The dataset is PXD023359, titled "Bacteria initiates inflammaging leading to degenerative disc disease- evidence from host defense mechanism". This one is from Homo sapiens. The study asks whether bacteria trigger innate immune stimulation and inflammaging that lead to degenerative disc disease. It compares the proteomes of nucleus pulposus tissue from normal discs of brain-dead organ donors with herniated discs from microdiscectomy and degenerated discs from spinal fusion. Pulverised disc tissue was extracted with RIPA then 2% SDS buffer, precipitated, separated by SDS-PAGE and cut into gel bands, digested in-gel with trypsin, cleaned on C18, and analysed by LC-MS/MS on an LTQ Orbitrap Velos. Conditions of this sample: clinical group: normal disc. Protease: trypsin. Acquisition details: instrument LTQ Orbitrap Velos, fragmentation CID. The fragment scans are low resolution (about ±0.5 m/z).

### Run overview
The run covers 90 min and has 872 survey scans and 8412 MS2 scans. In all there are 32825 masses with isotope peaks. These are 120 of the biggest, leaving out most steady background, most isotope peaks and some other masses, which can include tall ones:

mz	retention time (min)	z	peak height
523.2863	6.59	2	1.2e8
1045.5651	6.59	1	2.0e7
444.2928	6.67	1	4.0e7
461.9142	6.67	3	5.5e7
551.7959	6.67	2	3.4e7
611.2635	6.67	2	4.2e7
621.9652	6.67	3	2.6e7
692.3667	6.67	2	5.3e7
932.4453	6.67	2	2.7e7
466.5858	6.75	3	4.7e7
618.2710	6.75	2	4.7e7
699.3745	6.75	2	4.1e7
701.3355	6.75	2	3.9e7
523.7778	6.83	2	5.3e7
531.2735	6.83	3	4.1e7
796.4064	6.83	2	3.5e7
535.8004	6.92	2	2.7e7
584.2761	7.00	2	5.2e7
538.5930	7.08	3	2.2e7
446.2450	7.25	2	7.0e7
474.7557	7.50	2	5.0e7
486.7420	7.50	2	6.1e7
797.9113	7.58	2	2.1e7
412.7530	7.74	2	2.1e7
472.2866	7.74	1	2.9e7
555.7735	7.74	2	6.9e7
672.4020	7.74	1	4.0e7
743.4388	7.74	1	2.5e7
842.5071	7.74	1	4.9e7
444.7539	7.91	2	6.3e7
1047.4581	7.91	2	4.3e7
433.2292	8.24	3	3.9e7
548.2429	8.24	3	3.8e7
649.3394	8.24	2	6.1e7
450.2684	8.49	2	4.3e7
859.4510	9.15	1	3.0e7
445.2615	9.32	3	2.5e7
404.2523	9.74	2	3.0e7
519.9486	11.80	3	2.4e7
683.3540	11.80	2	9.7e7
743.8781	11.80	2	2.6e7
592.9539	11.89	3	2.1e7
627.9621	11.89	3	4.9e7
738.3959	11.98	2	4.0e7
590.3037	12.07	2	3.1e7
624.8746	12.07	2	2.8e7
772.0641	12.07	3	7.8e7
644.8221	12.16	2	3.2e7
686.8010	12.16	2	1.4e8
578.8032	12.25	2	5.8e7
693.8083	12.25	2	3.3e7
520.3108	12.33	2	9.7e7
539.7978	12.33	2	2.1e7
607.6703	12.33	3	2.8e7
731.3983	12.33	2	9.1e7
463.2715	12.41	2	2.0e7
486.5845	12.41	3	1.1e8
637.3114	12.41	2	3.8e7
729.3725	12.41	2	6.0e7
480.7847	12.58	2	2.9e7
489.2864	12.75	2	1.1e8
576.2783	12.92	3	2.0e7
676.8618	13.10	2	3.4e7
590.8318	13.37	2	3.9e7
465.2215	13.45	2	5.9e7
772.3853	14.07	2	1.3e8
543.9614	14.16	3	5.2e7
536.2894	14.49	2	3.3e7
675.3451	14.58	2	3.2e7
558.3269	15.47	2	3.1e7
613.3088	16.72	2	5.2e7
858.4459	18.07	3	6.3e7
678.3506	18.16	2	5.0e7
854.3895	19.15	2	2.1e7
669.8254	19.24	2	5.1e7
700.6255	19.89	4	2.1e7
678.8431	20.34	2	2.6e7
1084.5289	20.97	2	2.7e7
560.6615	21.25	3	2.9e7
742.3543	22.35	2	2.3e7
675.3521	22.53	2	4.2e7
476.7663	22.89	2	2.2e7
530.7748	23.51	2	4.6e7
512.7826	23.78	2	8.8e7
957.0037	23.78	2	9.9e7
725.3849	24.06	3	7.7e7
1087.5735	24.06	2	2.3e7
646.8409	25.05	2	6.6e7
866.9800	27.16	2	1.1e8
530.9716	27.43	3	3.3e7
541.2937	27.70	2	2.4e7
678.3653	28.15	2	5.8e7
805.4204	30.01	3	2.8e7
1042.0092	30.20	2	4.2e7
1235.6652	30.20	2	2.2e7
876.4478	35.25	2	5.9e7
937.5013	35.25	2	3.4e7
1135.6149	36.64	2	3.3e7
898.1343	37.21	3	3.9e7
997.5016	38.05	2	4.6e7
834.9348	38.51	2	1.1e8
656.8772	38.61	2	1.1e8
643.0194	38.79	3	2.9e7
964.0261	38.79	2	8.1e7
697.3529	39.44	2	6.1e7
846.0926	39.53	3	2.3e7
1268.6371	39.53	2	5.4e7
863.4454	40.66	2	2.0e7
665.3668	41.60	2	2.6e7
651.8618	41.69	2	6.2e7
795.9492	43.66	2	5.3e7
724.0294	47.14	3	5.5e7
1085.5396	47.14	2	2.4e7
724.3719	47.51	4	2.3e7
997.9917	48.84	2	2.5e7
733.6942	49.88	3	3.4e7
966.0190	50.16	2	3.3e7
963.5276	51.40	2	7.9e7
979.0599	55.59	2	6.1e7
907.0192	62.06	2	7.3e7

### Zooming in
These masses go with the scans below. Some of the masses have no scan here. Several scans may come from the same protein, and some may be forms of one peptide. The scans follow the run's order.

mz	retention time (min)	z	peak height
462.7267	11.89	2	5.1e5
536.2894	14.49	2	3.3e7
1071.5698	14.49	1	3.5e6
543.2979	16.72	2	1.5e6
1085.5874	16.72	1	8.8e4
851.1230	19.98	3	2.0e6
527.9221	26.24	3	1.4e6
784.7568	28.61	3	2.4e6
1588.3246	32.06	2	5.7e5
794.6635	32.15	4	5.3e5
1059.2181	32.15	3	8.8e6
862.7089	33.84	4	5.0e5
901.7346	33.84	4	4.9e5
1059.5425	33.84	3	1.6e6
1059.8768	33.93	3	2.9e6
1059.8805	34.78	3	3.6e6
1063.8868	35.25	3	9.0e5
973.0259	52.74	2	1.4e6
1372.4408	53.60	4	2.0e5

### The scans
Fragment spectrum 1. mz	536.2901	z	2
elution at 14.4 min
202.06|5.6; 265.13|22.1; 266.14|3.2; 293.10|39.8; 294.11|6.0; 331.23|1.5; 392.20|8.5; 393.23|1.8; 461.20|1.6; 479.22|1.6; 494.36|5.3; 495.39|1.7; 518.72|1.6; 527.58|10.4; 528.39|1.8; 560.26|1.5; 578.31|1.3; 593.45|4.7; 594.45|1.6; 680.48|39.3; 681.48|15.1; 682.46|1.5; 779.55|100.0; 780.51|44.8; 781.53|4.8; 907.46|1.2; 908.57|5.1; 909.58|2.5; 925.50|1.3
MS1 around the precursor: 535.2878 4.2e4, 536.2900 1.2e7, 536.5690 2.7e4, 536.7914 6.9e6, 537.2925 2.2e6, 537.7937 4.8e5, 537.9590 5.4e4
Best candidate: YEVSVYALK
Match confidence: confident
Source protein: Fibronectin (FN1, P02751)
Ions assigned:
265.13 → a2
293.10 → b2
392.20 → b3
393.23 → b3 iso1
479.22 → b4
494.36 → y4
495.39 → y4 iso1
527.58 → precursor-H2O++
578.31 → b5
593.45 → y5
594.45 → y5 iso1
680.48 → y6
681.48 → y6 iso1
779.55 → y7
780.51 → y7 iso1
908.57 → y8
909.58 → y8 iso1
925.50 → b8

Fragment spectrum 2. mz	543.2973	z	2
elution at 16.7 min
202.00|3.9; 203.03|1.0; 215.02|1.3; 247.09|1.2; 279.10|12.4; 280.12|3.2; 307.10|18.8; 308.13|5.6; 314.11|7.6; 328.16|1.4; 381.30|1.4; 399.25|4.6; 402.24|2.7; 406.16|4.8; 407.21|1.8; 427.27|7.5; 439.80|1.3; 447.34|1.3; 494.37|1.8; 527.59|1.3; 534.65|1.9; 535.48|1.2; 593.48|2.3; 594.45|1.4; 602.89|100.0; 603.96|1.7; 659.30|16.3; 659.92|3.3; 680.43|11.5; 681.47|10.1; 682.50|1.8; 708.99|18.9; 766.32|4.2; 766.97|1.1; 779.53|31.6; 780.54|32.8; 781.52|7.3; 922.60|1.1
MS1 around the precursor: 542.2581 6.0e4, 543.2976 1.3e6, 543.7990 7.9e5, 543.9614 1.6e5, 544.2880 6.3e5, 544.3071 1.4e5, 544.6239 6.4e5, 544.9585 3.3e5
Against scan 1, this peptide measures about 14.01 Da heavier. Shared peaks include scan 1's y5, y6 and y7. Moved by the same mass: that scan's b2 to 307.10, b3 to 406.16.
Best candidate: YE(me)VSVYALK
Match confidence: fairly confident
Source protein: Fibronectin (FN1, P02751)
Ions assigned:
279.10 → a2
307.10 → b2
314.11 → y3-NH3
406.16 → b3
407.21 → b3 iso1
593.48 → y5
680.43 → y6
779.53 → y7

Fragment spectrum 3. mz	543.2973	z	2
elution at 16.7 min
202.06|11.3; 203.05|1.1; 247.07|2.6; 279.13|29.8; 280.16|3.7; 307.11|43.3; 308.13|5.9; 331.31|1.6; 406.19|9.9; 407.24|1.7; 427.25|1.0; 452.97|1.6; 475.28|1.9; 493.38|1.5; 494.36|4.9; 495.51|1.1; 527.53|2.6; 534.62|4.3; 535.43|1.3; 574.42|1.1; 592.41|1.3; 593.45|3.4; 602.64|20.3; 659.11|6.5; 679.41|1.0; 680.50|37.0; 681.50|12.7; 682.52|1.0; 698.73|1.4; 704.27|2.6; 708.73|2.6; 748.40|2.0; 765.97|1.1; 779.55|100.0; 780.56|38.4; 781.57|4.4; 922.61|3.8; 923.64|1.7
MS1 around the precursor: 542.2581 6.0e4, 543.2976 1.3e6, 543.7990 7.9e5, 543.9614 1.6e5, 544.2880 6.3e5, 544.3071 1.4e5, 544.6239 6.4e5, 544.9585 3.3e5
The same precursor as scan 2 and at about the same time. Recurring here: that scan's b2, b3, y5, y6 and y7.
Best candidate: YE(me)VSVYALK
Match confidence: fairly confident
Source protein: Fibronectin (FN1, P02751)
Ions assigned:
279.13 → a2
307.11 → b2
331.31 → y3
406.19 → b3
407.24 → b3 iso1
494.36 → y4
495.51 → y4 iso1
592.41 → b5
593.45 → y5
680.50 → y6
681.50 → y6 iso1
779.55 → y7
780.56 → y7 iso1
922.61 → y8
923.64 → y8 iso1

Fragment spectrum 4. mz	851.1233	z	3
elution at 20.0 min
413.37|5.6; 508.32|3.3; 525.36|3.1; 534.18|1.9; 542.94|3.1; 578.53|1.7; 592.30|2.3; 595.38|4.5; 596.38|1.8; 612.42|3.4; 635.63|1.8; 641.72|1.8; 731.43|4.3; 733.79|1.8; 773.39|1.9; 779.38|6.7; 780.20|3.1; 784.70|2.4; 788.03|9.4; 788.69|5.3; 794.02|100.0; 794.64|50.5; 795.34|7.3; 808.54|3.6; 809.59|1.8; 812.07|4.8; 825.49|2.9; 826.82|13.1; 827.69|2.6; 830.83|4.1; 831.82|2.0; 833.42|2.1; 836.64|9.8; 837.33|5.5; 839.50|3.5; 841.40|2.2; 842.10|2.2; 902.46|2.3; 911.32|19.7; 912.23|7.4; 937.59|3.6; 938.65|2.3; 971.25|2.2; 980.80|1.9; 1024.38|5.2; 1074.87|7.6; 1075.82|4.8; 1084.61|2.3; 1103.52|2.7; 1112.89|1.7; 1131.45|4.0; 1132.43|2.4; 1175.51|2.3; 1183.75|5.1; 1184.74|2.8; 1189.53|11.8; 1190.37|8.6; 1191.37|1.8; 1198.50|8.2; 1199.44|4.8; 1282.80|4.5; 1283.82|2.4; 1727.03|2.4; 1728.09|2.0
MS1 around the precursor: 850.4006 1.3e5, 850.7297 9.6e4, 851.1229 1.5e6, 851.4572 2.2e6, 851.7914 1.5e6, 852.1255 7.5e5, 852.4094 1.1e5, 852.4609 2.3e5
Best candidate: (cam)-DTLTSRPAQGVVTTLENVSPPRR
Match confidence: leaning
Close rivals: D(cam)TLTSRPAQGVVTTLENVSPPRR (doubtful)
These differ only in where the modification sits.
Source protein: Fibronectin (FN1, P02751), if the peptide is right
Ions assigned for the leading candidate:
413.37 → y7++
508.32 → y4-NH3
525.36 → y4
542.94 → b10++
595.38 → y5-NH3
596.38 → y5-NH3 iso1
612.42 → y5
731.43 → b6
788.03 → y22-H2O+++
794.02 → y22+++
808.54 → y7-NH3
809.59 → y7-NH3 iso1
825.49 → y7
826.82 → y15++
911.32 → y17++
937.59 → y8-NH3
938.65 → y8-NH3 iso1
1084.61 → b10
1183.75 → b11
1184.74 → b11 iso1
1189.53 → b22++
1282.80 → b12
1283.82 → b12 iso1
1727.03 → b16
1728.09 → b16 iso1

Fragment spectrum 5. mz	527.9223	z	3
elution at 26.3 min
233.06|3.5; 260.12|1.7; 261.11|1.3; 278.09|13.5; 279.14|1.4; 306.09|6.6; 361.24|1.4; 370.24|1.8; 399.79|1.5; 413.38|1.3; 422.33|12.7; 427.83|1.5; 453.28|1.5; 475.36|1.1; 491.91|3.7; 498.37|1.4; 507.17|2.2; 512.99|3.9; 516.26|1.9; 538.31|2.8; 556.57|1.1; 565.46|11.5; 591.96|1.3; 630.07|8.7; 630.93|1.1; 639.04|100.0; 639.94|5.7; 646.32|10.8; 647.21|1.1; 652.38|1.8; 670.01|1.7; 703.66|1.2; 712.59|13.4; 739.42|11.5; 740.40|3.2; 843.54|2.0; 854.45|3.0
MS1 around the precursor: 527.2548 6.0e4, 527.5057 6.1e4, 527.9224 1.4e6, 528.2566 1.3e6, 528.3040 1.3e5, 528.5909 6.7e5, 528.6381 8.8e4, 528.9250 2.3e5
Best candidate: (cam)-TFFFKDSQYWR
Match confidence: leaning
Source protein: Proteoglycan 4 (PRG4, Q92954), if the peptide is right
Ions assigned:
278.09 → a2
306.09 → b2
422.33 → b6++
491.91 → y7++
565.46 → y8++
630.07 → y9-H2O++
639.04 → y9++
712.59 → y10++
739.42 → y5
740.40 → y5 iso1
854.45 → y6

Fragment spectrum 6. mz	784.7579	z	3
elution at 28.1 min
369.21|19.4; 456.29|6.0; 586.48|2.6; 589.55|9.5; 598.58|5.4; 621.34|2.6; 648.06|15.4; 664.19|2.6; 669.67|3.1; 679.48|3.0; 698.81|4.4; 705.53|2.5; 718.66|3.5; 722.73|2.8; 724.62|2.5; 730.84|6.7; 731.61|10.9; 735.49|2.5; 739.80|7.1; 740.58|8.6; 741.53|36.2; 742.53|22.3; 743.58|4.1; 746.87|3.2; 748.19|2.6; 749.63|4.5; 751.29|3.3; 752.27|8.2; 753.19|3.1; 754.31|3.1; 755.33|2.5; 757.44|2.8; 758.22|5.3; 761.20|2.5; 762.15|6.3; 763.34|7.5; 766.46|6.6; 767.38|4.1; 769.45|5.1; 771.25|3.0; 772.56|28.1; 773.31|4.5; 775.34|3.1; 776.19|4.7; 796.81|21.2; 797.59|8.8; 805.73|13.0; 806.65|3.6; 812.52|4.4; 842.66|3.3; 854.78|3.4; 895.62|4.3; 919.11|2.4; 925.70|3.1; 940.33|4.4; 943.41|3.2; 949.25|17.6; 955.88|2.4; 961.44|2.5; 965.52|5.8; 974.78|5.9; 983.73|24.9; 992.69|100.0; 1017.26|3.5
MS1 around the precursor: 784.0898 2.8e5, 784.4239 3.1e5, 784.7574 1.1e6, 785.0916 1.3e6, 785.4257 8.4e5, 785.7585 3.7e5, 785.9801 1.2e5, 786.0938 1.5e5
Best candidate: DTLTSRPAQGVVTTLE(me)NVSPPR
Match confidence: tentative
Source protein: Fibronectin (FN1, P02751), if the peptide is right
Ions assigned:
369.21 → y3
456.29 → y4
740.58 → y21-H2O+++
812.52 → y7
949.25 → b18++
983.73 → b19-H2O++
992.69 → b19++

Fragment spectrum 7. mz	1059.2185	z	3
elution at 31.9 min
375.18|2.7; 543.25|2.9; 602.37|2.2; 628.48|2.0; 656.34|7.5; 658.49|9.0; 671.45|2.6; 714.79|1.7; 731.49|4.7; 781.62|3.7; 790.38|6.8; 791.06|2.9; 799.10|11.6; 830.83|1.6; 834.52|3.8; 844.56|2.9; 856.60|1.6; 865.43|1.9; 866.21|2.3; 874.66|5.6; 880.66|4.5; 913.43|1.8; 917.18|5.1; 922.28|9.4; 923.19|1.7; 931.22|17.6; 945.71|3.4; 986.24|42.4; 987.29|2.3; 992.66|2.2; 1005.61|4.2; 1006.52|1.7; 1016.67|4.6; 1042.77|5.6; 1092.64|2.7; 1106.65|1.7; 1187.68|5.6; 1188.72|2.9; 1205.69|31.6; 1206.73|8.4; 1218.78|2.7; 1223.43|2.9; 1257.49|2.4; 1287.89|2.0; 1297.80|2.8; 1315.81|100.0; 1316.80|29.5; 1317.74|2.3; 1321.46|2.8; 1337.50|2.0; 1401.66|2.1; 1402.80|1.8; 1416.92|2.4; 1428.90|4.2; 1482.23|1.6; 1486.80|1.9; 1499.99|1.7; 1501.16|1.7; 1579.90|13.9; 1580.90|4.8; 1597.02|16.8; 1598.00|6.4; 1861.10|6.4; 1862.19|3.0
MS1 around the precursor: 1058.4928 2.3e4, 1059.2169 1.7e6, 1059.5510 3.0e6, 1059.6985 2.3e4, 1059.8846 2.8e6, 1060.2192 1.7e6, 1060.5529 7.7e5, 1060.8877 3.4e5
Best candidate: VNSAYQDKVSLPNYPAIPSDATLEVQSLR
Match confidence: confident
Source protein: Aggrecan core protein (ACAN, P16112)
Ions assigned:
602.37 → y5
658.49 → y12++
731.49 → y6
781.62 → b14-H2O++
799.10 → y15++
844.56 → y7
874.66 → b16++
880.66 → y16++
922.28 → b17-H2O++
931.22 → b17++
945.71 → y8
986.24 → y18++
1005.61 → b9
1006.52 → b9 iso1
1016.67 → y9
1042.77 → y19++
1092.64 → b10
1187.68 → b11-H2O
1205.69 → b11
1206.73 → b11 iso1
1218.78 → y11
1223.43 → b23++
1257.49 → y23++
1297.80 → y12-H2O
1315.81 → y12
1316.80 → y12 iso1
1321.46 → y24++
1416.92 → b13
1428.90 → y13
1499.99 → y14
1501.16 → y14 iso1
1579.90 → b14
1580.90 → b14 iso1
1597.02 → y15
1598.00 → y15 iso1
1861.10 → b17
1862.19 → b17 iso1

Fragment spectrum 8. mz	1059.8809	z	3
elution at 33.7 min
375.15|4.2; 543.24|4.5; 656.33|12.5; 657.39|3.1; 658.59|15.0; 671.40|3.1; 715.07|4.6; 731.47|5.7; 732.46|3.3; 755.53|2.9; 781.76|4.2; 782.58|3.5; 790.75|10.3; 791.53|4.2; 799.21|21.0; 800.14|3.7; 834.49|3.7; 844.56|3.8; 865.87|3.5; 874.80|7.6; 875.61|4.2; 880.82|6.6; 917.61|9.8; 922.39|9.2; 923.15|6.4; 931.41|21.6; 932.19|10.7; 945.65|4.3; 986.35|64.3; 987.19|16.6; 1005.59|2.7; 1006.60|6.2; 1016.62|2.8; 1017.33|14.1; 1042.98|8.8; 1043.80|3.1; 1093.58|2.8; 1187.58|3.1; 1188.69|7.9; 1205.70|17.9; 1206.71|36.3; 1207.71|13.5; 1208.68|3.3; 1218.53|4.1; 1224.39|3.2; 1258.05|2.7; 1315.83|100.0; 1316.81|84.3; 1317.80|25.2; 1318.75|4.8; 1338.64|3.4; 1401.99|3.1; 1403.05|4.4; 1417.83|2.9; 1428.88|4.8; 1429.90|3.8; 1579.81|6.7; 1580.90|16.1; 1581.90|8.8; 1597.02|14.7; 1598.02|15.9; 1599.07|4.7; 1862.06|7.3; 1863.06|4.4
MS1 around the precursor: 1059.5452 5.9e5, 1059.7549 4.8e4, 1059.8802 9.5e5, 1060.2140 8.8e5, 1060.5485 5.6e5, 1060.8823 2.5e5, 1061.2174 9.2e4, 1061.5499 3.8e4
Best candidate: VNSAYQDKVSLPN(deam)YPAIPSDATLEVQSLR as its M+1 isotope
Match confidence: leaning
Close rivals: VN(deam)SAYQDKVSLPNYPAIPSDATLEVQSLR as its M+1 isotope (doubtful)
Source protein: Aggrecan core protein (ACAN, P16112)
Ions assigned for the leading candidate:
658.59 → y12++
715.07 → y13++
731.47 → y6
732.46 → y6 iso1
790.75 → y15-NH3++ or b14++
799.21 → y15++
844.56 → y7
880.82 → y16++
931.41 → b17++
945.65 → y8
986.35 → y18++
1005.59 → b9
1016.62 → y9
1042.98 → y19++
1188.69 → b11-NH3
1205.70 → b11
1258.05 → y23++
1315.83 → y12
1316.81 → y12 iso1
1401.99 → b26++
1417.83 → b13
1428.88 → y13
1580.90 → b14
1581.90 → b14 iso1
1597.02 → y15
1598.02 → y15 iso1
1862.06 → b17
1863.06 → b17 iso1

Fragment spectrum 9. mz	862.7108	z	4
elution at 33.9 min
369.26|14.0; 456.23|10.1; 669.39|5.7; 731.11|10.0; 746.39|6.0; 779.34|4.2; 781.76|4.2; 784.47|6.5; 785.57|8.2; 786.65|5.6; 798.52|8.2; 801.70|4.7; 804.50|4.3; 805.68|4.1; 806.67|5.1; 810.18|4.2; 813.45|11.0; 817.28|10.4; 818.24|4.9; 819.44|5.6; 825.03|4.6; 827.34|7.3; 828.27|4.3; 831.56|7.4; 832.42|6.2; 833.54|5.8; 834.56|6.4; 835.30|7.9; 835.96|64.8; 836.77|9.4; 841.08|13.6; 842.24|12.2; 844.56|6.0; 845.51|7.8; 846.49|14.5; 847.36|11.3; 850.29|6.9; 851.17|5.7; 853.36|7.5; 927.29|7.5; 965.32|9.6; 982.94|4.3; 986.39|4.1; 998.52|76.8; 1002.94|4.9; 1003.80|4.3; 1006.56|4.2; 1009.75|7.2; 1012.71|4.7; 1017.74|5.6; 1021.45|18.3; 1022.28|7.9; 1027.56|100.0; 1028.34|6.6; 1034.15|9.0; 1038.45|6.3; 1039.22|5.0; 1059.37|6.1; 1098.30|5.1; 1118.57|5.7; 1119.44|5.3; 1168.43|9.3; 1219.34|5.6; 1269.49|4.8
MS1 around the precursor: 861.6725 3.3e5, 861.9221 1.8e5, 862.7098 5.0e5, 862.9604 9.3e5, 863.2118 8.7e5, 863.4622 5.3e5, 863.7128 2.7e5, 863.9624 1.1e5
Best candidate: no reliable match

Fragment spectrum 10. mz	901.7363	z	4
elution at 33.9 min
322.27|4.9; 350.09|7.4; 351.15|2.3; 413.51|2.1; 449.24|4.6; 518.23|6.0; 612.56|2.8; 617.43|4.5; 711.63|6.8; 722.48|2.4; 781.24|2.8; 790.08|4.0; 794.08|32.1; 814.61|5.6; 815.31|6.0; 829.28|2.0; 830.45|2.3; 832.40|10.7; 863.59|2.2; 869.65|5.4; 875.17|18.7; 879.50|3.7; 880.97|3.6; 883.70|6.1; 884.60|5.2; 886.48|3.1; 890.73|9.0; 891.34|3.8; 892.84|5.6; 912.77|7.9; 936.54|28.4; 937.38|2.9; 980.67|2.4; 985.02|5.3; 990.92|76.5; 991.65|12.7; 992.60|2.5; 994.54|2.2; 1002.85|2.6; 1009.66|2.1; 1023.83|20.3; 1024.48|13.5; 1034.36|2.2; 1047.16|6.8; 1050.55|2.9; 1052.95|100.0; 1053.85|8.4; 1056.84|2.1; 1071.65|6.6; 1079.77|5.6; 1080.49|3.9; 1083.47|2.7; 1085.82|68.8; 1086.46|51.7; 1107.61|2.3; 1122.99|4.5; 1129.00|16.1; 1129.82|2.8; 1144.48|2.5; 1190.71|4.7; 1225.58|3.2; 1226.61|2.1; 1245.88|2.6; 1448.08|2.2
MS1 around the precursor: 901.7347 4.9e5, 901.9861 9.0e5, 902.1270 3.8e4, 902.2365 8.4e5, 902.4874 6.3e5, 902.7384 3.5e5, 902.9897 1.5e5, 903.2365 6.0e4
Best candidate: (cam)-YEVSVYALKDTLTSRPAQGVVTTLENVSPPRR
Match confidence: leaning
Close rivals: YE(cam)VSVYALKDTLTSRPAQGVVTTLENVSPPRR (doubtful)
These differ only in where the modification sits.
Source protein: Fibronectin (FN1, P02751)
Ions assigned for the leading candidate:
350.09 → b2
351.15 → b2 iso1
449.24 → b3
518.23 → b4-H2O
794.08 → y22+++
832.40 → y23+++
875.17 → y24+++
936.54 → y8-H2O or y26+++
990.92 → y27+++
1023.83 → y28+++ or y19-H2O++
1050.55 → y9-NH3
1052.95 → y29+++
1085.82 → y30+++
1129.00 → y31+++
1225.58 → b10
1226.61 → b10 iso1

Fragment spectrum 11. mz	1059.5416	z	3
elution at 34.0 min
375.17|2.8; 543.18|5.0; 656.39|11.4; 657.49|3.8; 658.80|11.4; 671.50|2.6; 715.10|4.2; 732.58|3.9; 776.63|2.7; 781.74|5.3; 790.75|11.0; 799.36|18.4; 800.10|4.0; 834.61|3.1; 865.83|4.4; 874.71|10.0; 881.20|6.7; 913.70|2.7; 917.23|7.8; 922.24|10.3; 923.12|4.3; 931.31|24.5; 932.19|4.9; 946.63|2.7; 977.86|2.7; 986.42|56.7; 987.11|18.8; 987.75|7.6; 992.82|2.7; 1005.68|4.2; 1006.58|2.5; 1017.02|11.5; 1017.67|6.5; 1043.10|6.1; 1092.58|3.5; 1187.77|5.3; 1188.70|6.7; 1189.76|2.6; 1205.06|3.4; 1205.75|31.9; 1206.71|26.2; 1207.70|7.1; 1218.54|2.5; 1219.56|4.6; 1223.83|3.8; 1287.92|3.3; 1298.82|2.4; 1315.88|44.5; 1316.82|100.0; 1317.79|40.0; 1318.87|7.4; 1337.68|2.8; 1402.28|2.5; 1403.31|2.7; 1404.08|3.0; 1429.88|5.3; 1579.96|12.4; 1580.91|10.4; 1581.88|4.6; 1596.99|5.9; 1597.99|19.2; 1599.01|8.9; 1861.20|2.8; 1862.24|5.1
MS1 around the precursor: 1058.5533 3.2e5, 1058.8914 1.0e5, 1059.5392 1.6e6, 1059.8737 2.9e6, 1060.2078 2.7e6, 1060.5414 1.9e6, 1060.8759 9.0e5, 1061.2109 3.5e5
Against scan 7, the neutral mass is about 0.97 Da heavier. Recurring here: that scan's b14, b16++, b17, b17++, y12++, y15++, y18++ and y19++.
Best candidate: VNSAYQDKVSLPNYPAIPSDATLEVQ(deam)SLR
Match confidence: leaning
Source protein: Aggrecan core protein (ACAN, P16112), if the peptide is right
Ions assigned:
375.17 → y3
658.80 → y12++
732.58 → y6
790.75 → b14++ or y15-H2O++
799.36 → y15++
874.71 → b16++
881.20 → y16++
922.24 → b17-H2O++
931.31 → b17++
946.63 → y8
986.42 → y18++
987.75 → b9-H2O
1005.68 → b9
1006.58 → b9 iso1
1017.67 → y9
1043.10 → y19++
1092.58 → b10
1187.77 → b11-H2O
1188.70 → b11-NH3
1189.76 → b11-NH3 iso1
1205.75 → b11
1206.71 → b11 iso1
1219.56 → y11
1287.92 → b24++
1298.82 → y12-H2O
1316.82 → y12
1317.79 → y12 iso1
1403.31 → y25++
1429.88 → y13
1579.96 → b14
1580.91 → b14 iso1
1597.99 → y15
1599.01 → y15 iso1
1861.20 → b17

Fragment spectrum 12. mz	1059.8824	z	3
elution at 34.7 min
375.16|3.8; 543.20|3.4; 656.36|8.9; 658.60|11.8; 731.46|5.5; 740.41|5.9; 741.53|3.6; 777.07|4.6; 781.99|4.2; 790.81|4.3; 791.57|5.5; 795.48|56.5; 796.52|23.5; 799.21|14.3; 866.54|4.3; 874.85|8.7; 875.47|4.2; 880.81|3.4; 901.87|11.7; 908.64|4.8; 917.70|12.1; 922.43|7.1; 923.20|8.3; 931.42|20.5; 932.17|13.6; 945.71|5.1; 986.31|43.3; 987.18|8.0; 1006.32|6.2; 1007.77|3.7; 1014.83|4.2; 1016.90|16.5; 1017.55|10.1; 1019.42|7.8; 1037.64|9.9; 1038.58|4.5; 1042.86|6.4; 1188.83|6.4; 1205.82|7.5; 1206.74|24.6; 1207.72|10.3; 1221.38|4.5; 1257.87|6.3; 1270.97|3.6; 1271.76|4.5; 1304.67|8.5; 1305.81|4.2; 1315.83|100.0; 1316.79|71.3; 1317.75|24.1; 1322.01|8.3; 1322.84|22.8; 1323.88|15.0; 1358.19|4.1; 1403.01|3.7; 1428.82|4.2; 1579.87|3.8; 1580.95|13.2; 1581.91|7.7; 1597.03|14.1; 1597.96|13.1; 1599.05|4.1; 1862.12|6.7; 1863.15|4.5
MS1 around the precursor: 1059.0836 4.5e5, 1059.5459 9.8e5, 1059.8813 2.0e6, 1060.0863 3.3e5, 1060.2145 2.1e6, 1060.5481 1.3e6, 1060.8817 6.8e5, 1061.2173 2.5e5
Best candidate: VN(deam)SAYQDKVSLPNYPAIPSDATLEVQSLR as its M+1 isotope
Match confidence: tentative
Close rivals: VNSAYQ(deam)DKVSLPNYPAIPSDATLEVQSLR as its M+1 isotope (doubtful)
Source protein: Aggrecan core protein (ACAN, P16112)
Ions assigned for the leading candidate:
658.60 → y12++
731.46 → y6
781.99 → b14-H2O++
799.21 → y15++
874.85 → b16++
880.81 → y16++
931.42 → b17++
945.71 → y8
986.31 → y18++
1014.83 → b19-H2O++
1016.90 → y9
1042.86 → y19++
1188.83 → b11-H2O
1206.74 → b11
1207.72 → b11 iso1
1315.83 → y12
1316.79 → y12 iso1
1403.01 → y25++
1428.82 → y13
1580.95 → b14
1581.91 → b14 iso1
1597.03 → y15
1597.96 → y15 iso1
1862.12 → b17
1863.15 → b17 iso1

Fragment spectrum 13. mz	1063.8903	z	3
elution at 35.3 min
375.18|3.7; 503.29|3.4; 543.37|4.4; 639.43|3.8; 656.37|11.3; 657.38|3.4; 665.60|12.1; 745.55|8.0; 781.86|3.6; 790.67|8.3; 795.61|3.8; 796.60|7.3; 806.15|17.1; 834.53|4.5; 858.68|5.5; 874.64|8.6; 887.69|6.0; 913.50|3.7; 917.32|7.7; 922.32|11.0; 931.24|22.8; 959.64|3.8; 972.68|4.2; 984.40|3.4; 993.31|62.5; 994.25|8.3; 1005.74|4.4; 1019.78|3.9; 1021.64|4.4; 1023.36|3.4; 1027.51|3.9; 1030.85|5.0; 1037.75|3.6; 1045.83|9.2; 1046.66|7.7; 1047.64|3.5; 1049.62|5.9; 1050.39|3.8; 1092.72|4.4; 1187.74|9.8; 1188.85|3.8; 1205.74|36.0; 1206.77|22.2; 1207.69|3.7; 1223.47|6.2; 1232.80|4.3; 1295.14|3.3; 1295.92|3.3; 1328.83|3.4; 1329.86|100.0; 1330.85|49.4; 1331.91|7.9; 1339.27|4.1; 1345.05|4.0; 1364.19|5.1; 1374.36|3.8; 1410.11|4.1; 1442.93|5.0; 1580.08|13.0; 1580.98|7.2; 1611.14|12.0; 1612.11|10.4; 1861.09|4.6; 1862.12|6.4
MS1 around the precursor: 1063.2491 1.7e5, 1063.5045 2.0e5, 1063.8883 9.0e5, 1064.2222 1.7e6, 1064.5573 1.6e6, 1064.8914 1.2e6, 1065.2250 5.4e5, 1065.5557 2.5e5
Relative to scan 7, this peptide measures about 14.02 Da heavier. The peaks in common include that scan's b9, b10, b11, b14, b16++, b17, b17++ and b23++. Shifted by that mass: scan 7's y6 to 745.55, y7 to 858.68, y8 to 959.64, y9 to 1030.85, y11 to 1232.80.
Best candidate: VNSAYQDKVSLPNYPAIPSDATLE(me)VQSLR
Match confidence: fairly confident
Source protein: Aggrecan core protein (ACAN, P16112)
Ions assigned:
665.60 → y12++
745.55 → y6
790.67 → b14++
806.15 → y15++
858.68 → y7
874.64 → b16++
887.69 → y16++
922.32 → b17-H2O++
931.24 → b17++
959.64 → y8
993.31 → y18++
1005.74 → b9
1023.36 → b19++
1030.85 → y9
1049.62 → y19++
1092.72 → b10
1187.74 → b11-H2O
1188.85 → b11-H2O iso1
1205.74 → b11
1223.47 → b23++
1232.80 → y11
1329.86 → y12
1330.85 → y12 iso1
1410.11 → y25++
1442.93 → y13
1580.08 → b14
1580.98 → b14 iso1
1611.14 → y15
1612.11 → y15 iso1
1861.09 → b17
1862.12 → b17 iso1

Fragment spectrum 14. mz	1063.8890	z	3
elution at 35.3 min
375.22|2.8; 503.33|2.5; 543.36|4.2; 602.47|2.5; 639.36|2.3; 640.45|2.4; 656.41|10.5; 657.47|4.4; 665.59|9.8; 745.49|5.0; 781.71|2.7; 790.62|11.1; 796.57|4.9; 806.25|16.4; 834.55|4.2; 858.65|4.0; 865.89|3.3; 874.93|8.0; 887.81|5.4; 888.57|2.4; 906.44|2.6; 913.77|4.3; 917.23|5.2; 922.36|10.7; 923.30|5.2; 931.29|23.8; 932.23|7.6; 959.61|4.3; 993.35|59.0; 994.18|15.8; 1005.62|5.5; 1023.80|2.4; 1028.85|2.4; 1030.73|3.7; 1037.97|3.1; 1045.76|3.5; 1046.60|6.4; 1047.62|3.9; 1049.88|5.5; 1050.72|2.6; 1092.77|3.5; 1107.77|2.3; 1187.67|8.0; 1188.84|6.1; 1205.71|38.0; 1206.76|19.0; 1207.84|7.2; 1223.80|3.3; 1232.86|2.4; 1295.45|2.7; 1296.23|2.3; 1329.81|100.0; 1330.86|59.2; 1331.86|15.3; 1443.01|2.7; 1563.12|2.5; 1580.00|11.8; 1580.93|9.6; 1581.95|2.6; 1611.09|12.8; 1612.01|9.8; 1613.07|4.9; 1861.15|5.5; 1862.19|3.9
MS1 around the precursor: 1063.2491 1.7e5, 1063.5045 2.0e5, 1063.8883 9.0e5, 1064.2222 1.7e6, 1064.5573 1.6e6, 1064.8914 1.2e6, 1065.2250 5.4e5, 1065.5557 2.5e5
The same precursor as scan 13 and at about the same time. The peaks in common include that scan's y11, y12, y12++, y15, y15++, y16++, y18++ and y19++.
Best candidate: VNSAYQDKVSLPNYPAIPSDATLE(me)VQSLR
Match confidence: fairly confident
Source protein: Aggrecan core protein (ACAN, P16112)
Ions assigned:
375.22 → y3
602.47 → y5
665.59 → y12++
745.49 → y6
781.71 → b14-H2O++
790.62 → b14++
806.25 → y15++
858.65 → y7
874.93 → b16++
887.81 → y16++
906.44 → b8
922.36 → b17-H2O++
931.29 → b17++
959.61 → y8
993.35 → y18++
1005.62 → b9
1030.73 → y9
1049.88 → y19++
1092.77 → b10
1187.67 → b11-H2O
1205.71 → b11
1232.86 → y11
1329.81 → y12
1330.86 → y12 iso1
1580.00 → b14
1580.93 → b14 iso1
1611.09 → y15
1612.01 → y15 iso1
1861.15 → b17
1862.19 → b17 iso1

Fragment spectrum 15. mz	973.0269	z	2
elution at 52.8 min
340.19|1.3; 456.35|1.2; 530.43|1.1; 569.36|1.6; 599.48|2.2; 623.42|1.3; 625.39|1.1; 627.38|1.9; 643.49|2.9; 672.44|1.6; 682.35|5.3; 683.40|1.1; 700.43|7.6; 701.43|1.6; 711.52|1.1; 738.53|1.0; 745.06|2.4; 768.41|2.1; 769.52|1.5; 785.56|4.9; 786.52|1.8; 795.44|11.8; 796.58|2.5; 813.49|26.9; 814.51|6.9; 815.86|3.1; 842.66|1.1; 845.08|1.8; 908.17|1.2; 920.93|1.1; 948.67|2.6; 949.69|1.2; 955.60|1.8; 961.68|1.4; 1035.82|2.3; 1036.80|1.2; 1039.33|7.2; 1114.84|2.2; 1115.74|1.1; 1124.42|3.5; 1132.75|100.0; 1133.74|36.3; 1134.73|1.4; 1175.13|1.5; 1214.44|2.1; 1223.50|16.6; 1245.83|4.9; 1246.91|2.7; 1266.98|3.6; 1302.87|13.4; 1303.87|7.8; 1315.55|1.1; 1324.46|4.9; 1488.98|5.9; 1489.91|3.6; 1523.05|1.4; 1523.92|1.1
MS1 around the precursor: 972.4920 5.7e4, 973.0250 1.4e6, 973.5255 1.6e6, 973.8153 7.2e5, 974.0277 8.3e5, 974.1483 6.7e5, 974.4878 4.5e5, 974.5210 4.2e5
Best candidate: ITE(me)VWGIPSPIDTVFTR
Match confidence: fairly confident
Source protein: Proteoglycan 4 (PRG4, Q92954)
Ions assigned:
643.49 → b5
682.35 → b6-H2O
683.40 → b6-H2O iso1
700.43 → b6
701.43 → b6 iso1
738.53 → y6
745.06 → y13++
785.56 → a7
795.44 → b7-H2O
813.49 → b7
814.51 → b7 iso1
948.67 → y8
949.69 → y8 iso1
1035.82 → y9
1036.80 → y9 iso1
1114.84 → y10-H2O
1132.75 → y10
1133.74 → y10 iso1
1245.83 → y11
1246.91 → y11 iso1
1302.87 → y12
1303.87 → y12 iso1
1488.98 → y13
1489.91 → y13 iso1

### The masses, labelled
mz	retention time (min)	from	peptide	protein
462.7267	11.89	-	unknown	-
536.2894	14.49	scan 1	YEVSVYALK	FN1
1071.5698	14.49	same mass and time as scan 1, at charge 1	YEVSVYALK	FN1
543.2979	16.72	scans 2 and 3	YE(me)VSVYALK	FN1
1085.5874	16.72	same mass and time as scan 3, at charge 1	YE(me)VSVYALK	FN1
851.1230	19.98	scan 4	(cam)-DTLTSRPAQGVVTTLENVSPPRR (uncertain)	FN1, if the peptide is right
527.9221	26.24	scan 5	(cam)-TFFFKDSQYWR (uncertain)	PRG4, if the peptide is right
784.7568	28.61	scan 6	DTLTSRPAQGVVTTLE(me)NVSPPR (only a guess)	FN1, if the peptide is right
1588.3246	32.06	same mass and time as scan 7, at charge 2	VNSAYQDKVSLPNYPAIPSDATLEVQSLR	ACAN
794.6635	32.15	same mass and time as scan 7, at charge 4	VNSAYQDKVSLPNYPAIPSDATLEVQSLR	ACAN
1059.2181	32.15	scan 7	VNSAYQDKVSLPNYPAIPSDATLEVQSLR	ACAN
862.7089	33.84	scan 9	unknown	-
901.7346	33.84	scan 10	(cam)-YEVSVYALKDTLTSRPAQGVVTTLENVSPPRR (site uncertain)	FN1
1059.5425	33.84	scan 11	VNSAYQDKVSLPNYPAIPSDATLEVQ(deam)SLR (uncertain)	ACAN, if the peptide is right
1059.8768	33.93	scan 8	VNSAYQDKVSLPN(deam)YPAIPSDATLEVQSLR as its M+1 isotope (uncertain)	ACAN
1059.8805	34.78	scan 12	VN(deam)SAYQDKVSLPNYPAIPSDATLEVQSLR as its M+1 isotope (uncertain)	ACAN
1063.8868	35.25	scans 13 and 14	VNSAYQDKVSLPNYPAIPSDATLE(me)VQSLR	ACAN
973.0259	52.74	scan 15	ITE(me)VWGIPSPIDTVFTR	PRG4
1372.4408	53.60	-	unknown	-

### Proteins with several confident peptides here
- Scans 1, 2, 3 and 10: 2 peptides of Fibronectin (FN1, P02751). These scans cover residues 1879-1910 of its 2477 residues. Scans 4 and 6 may belong here too.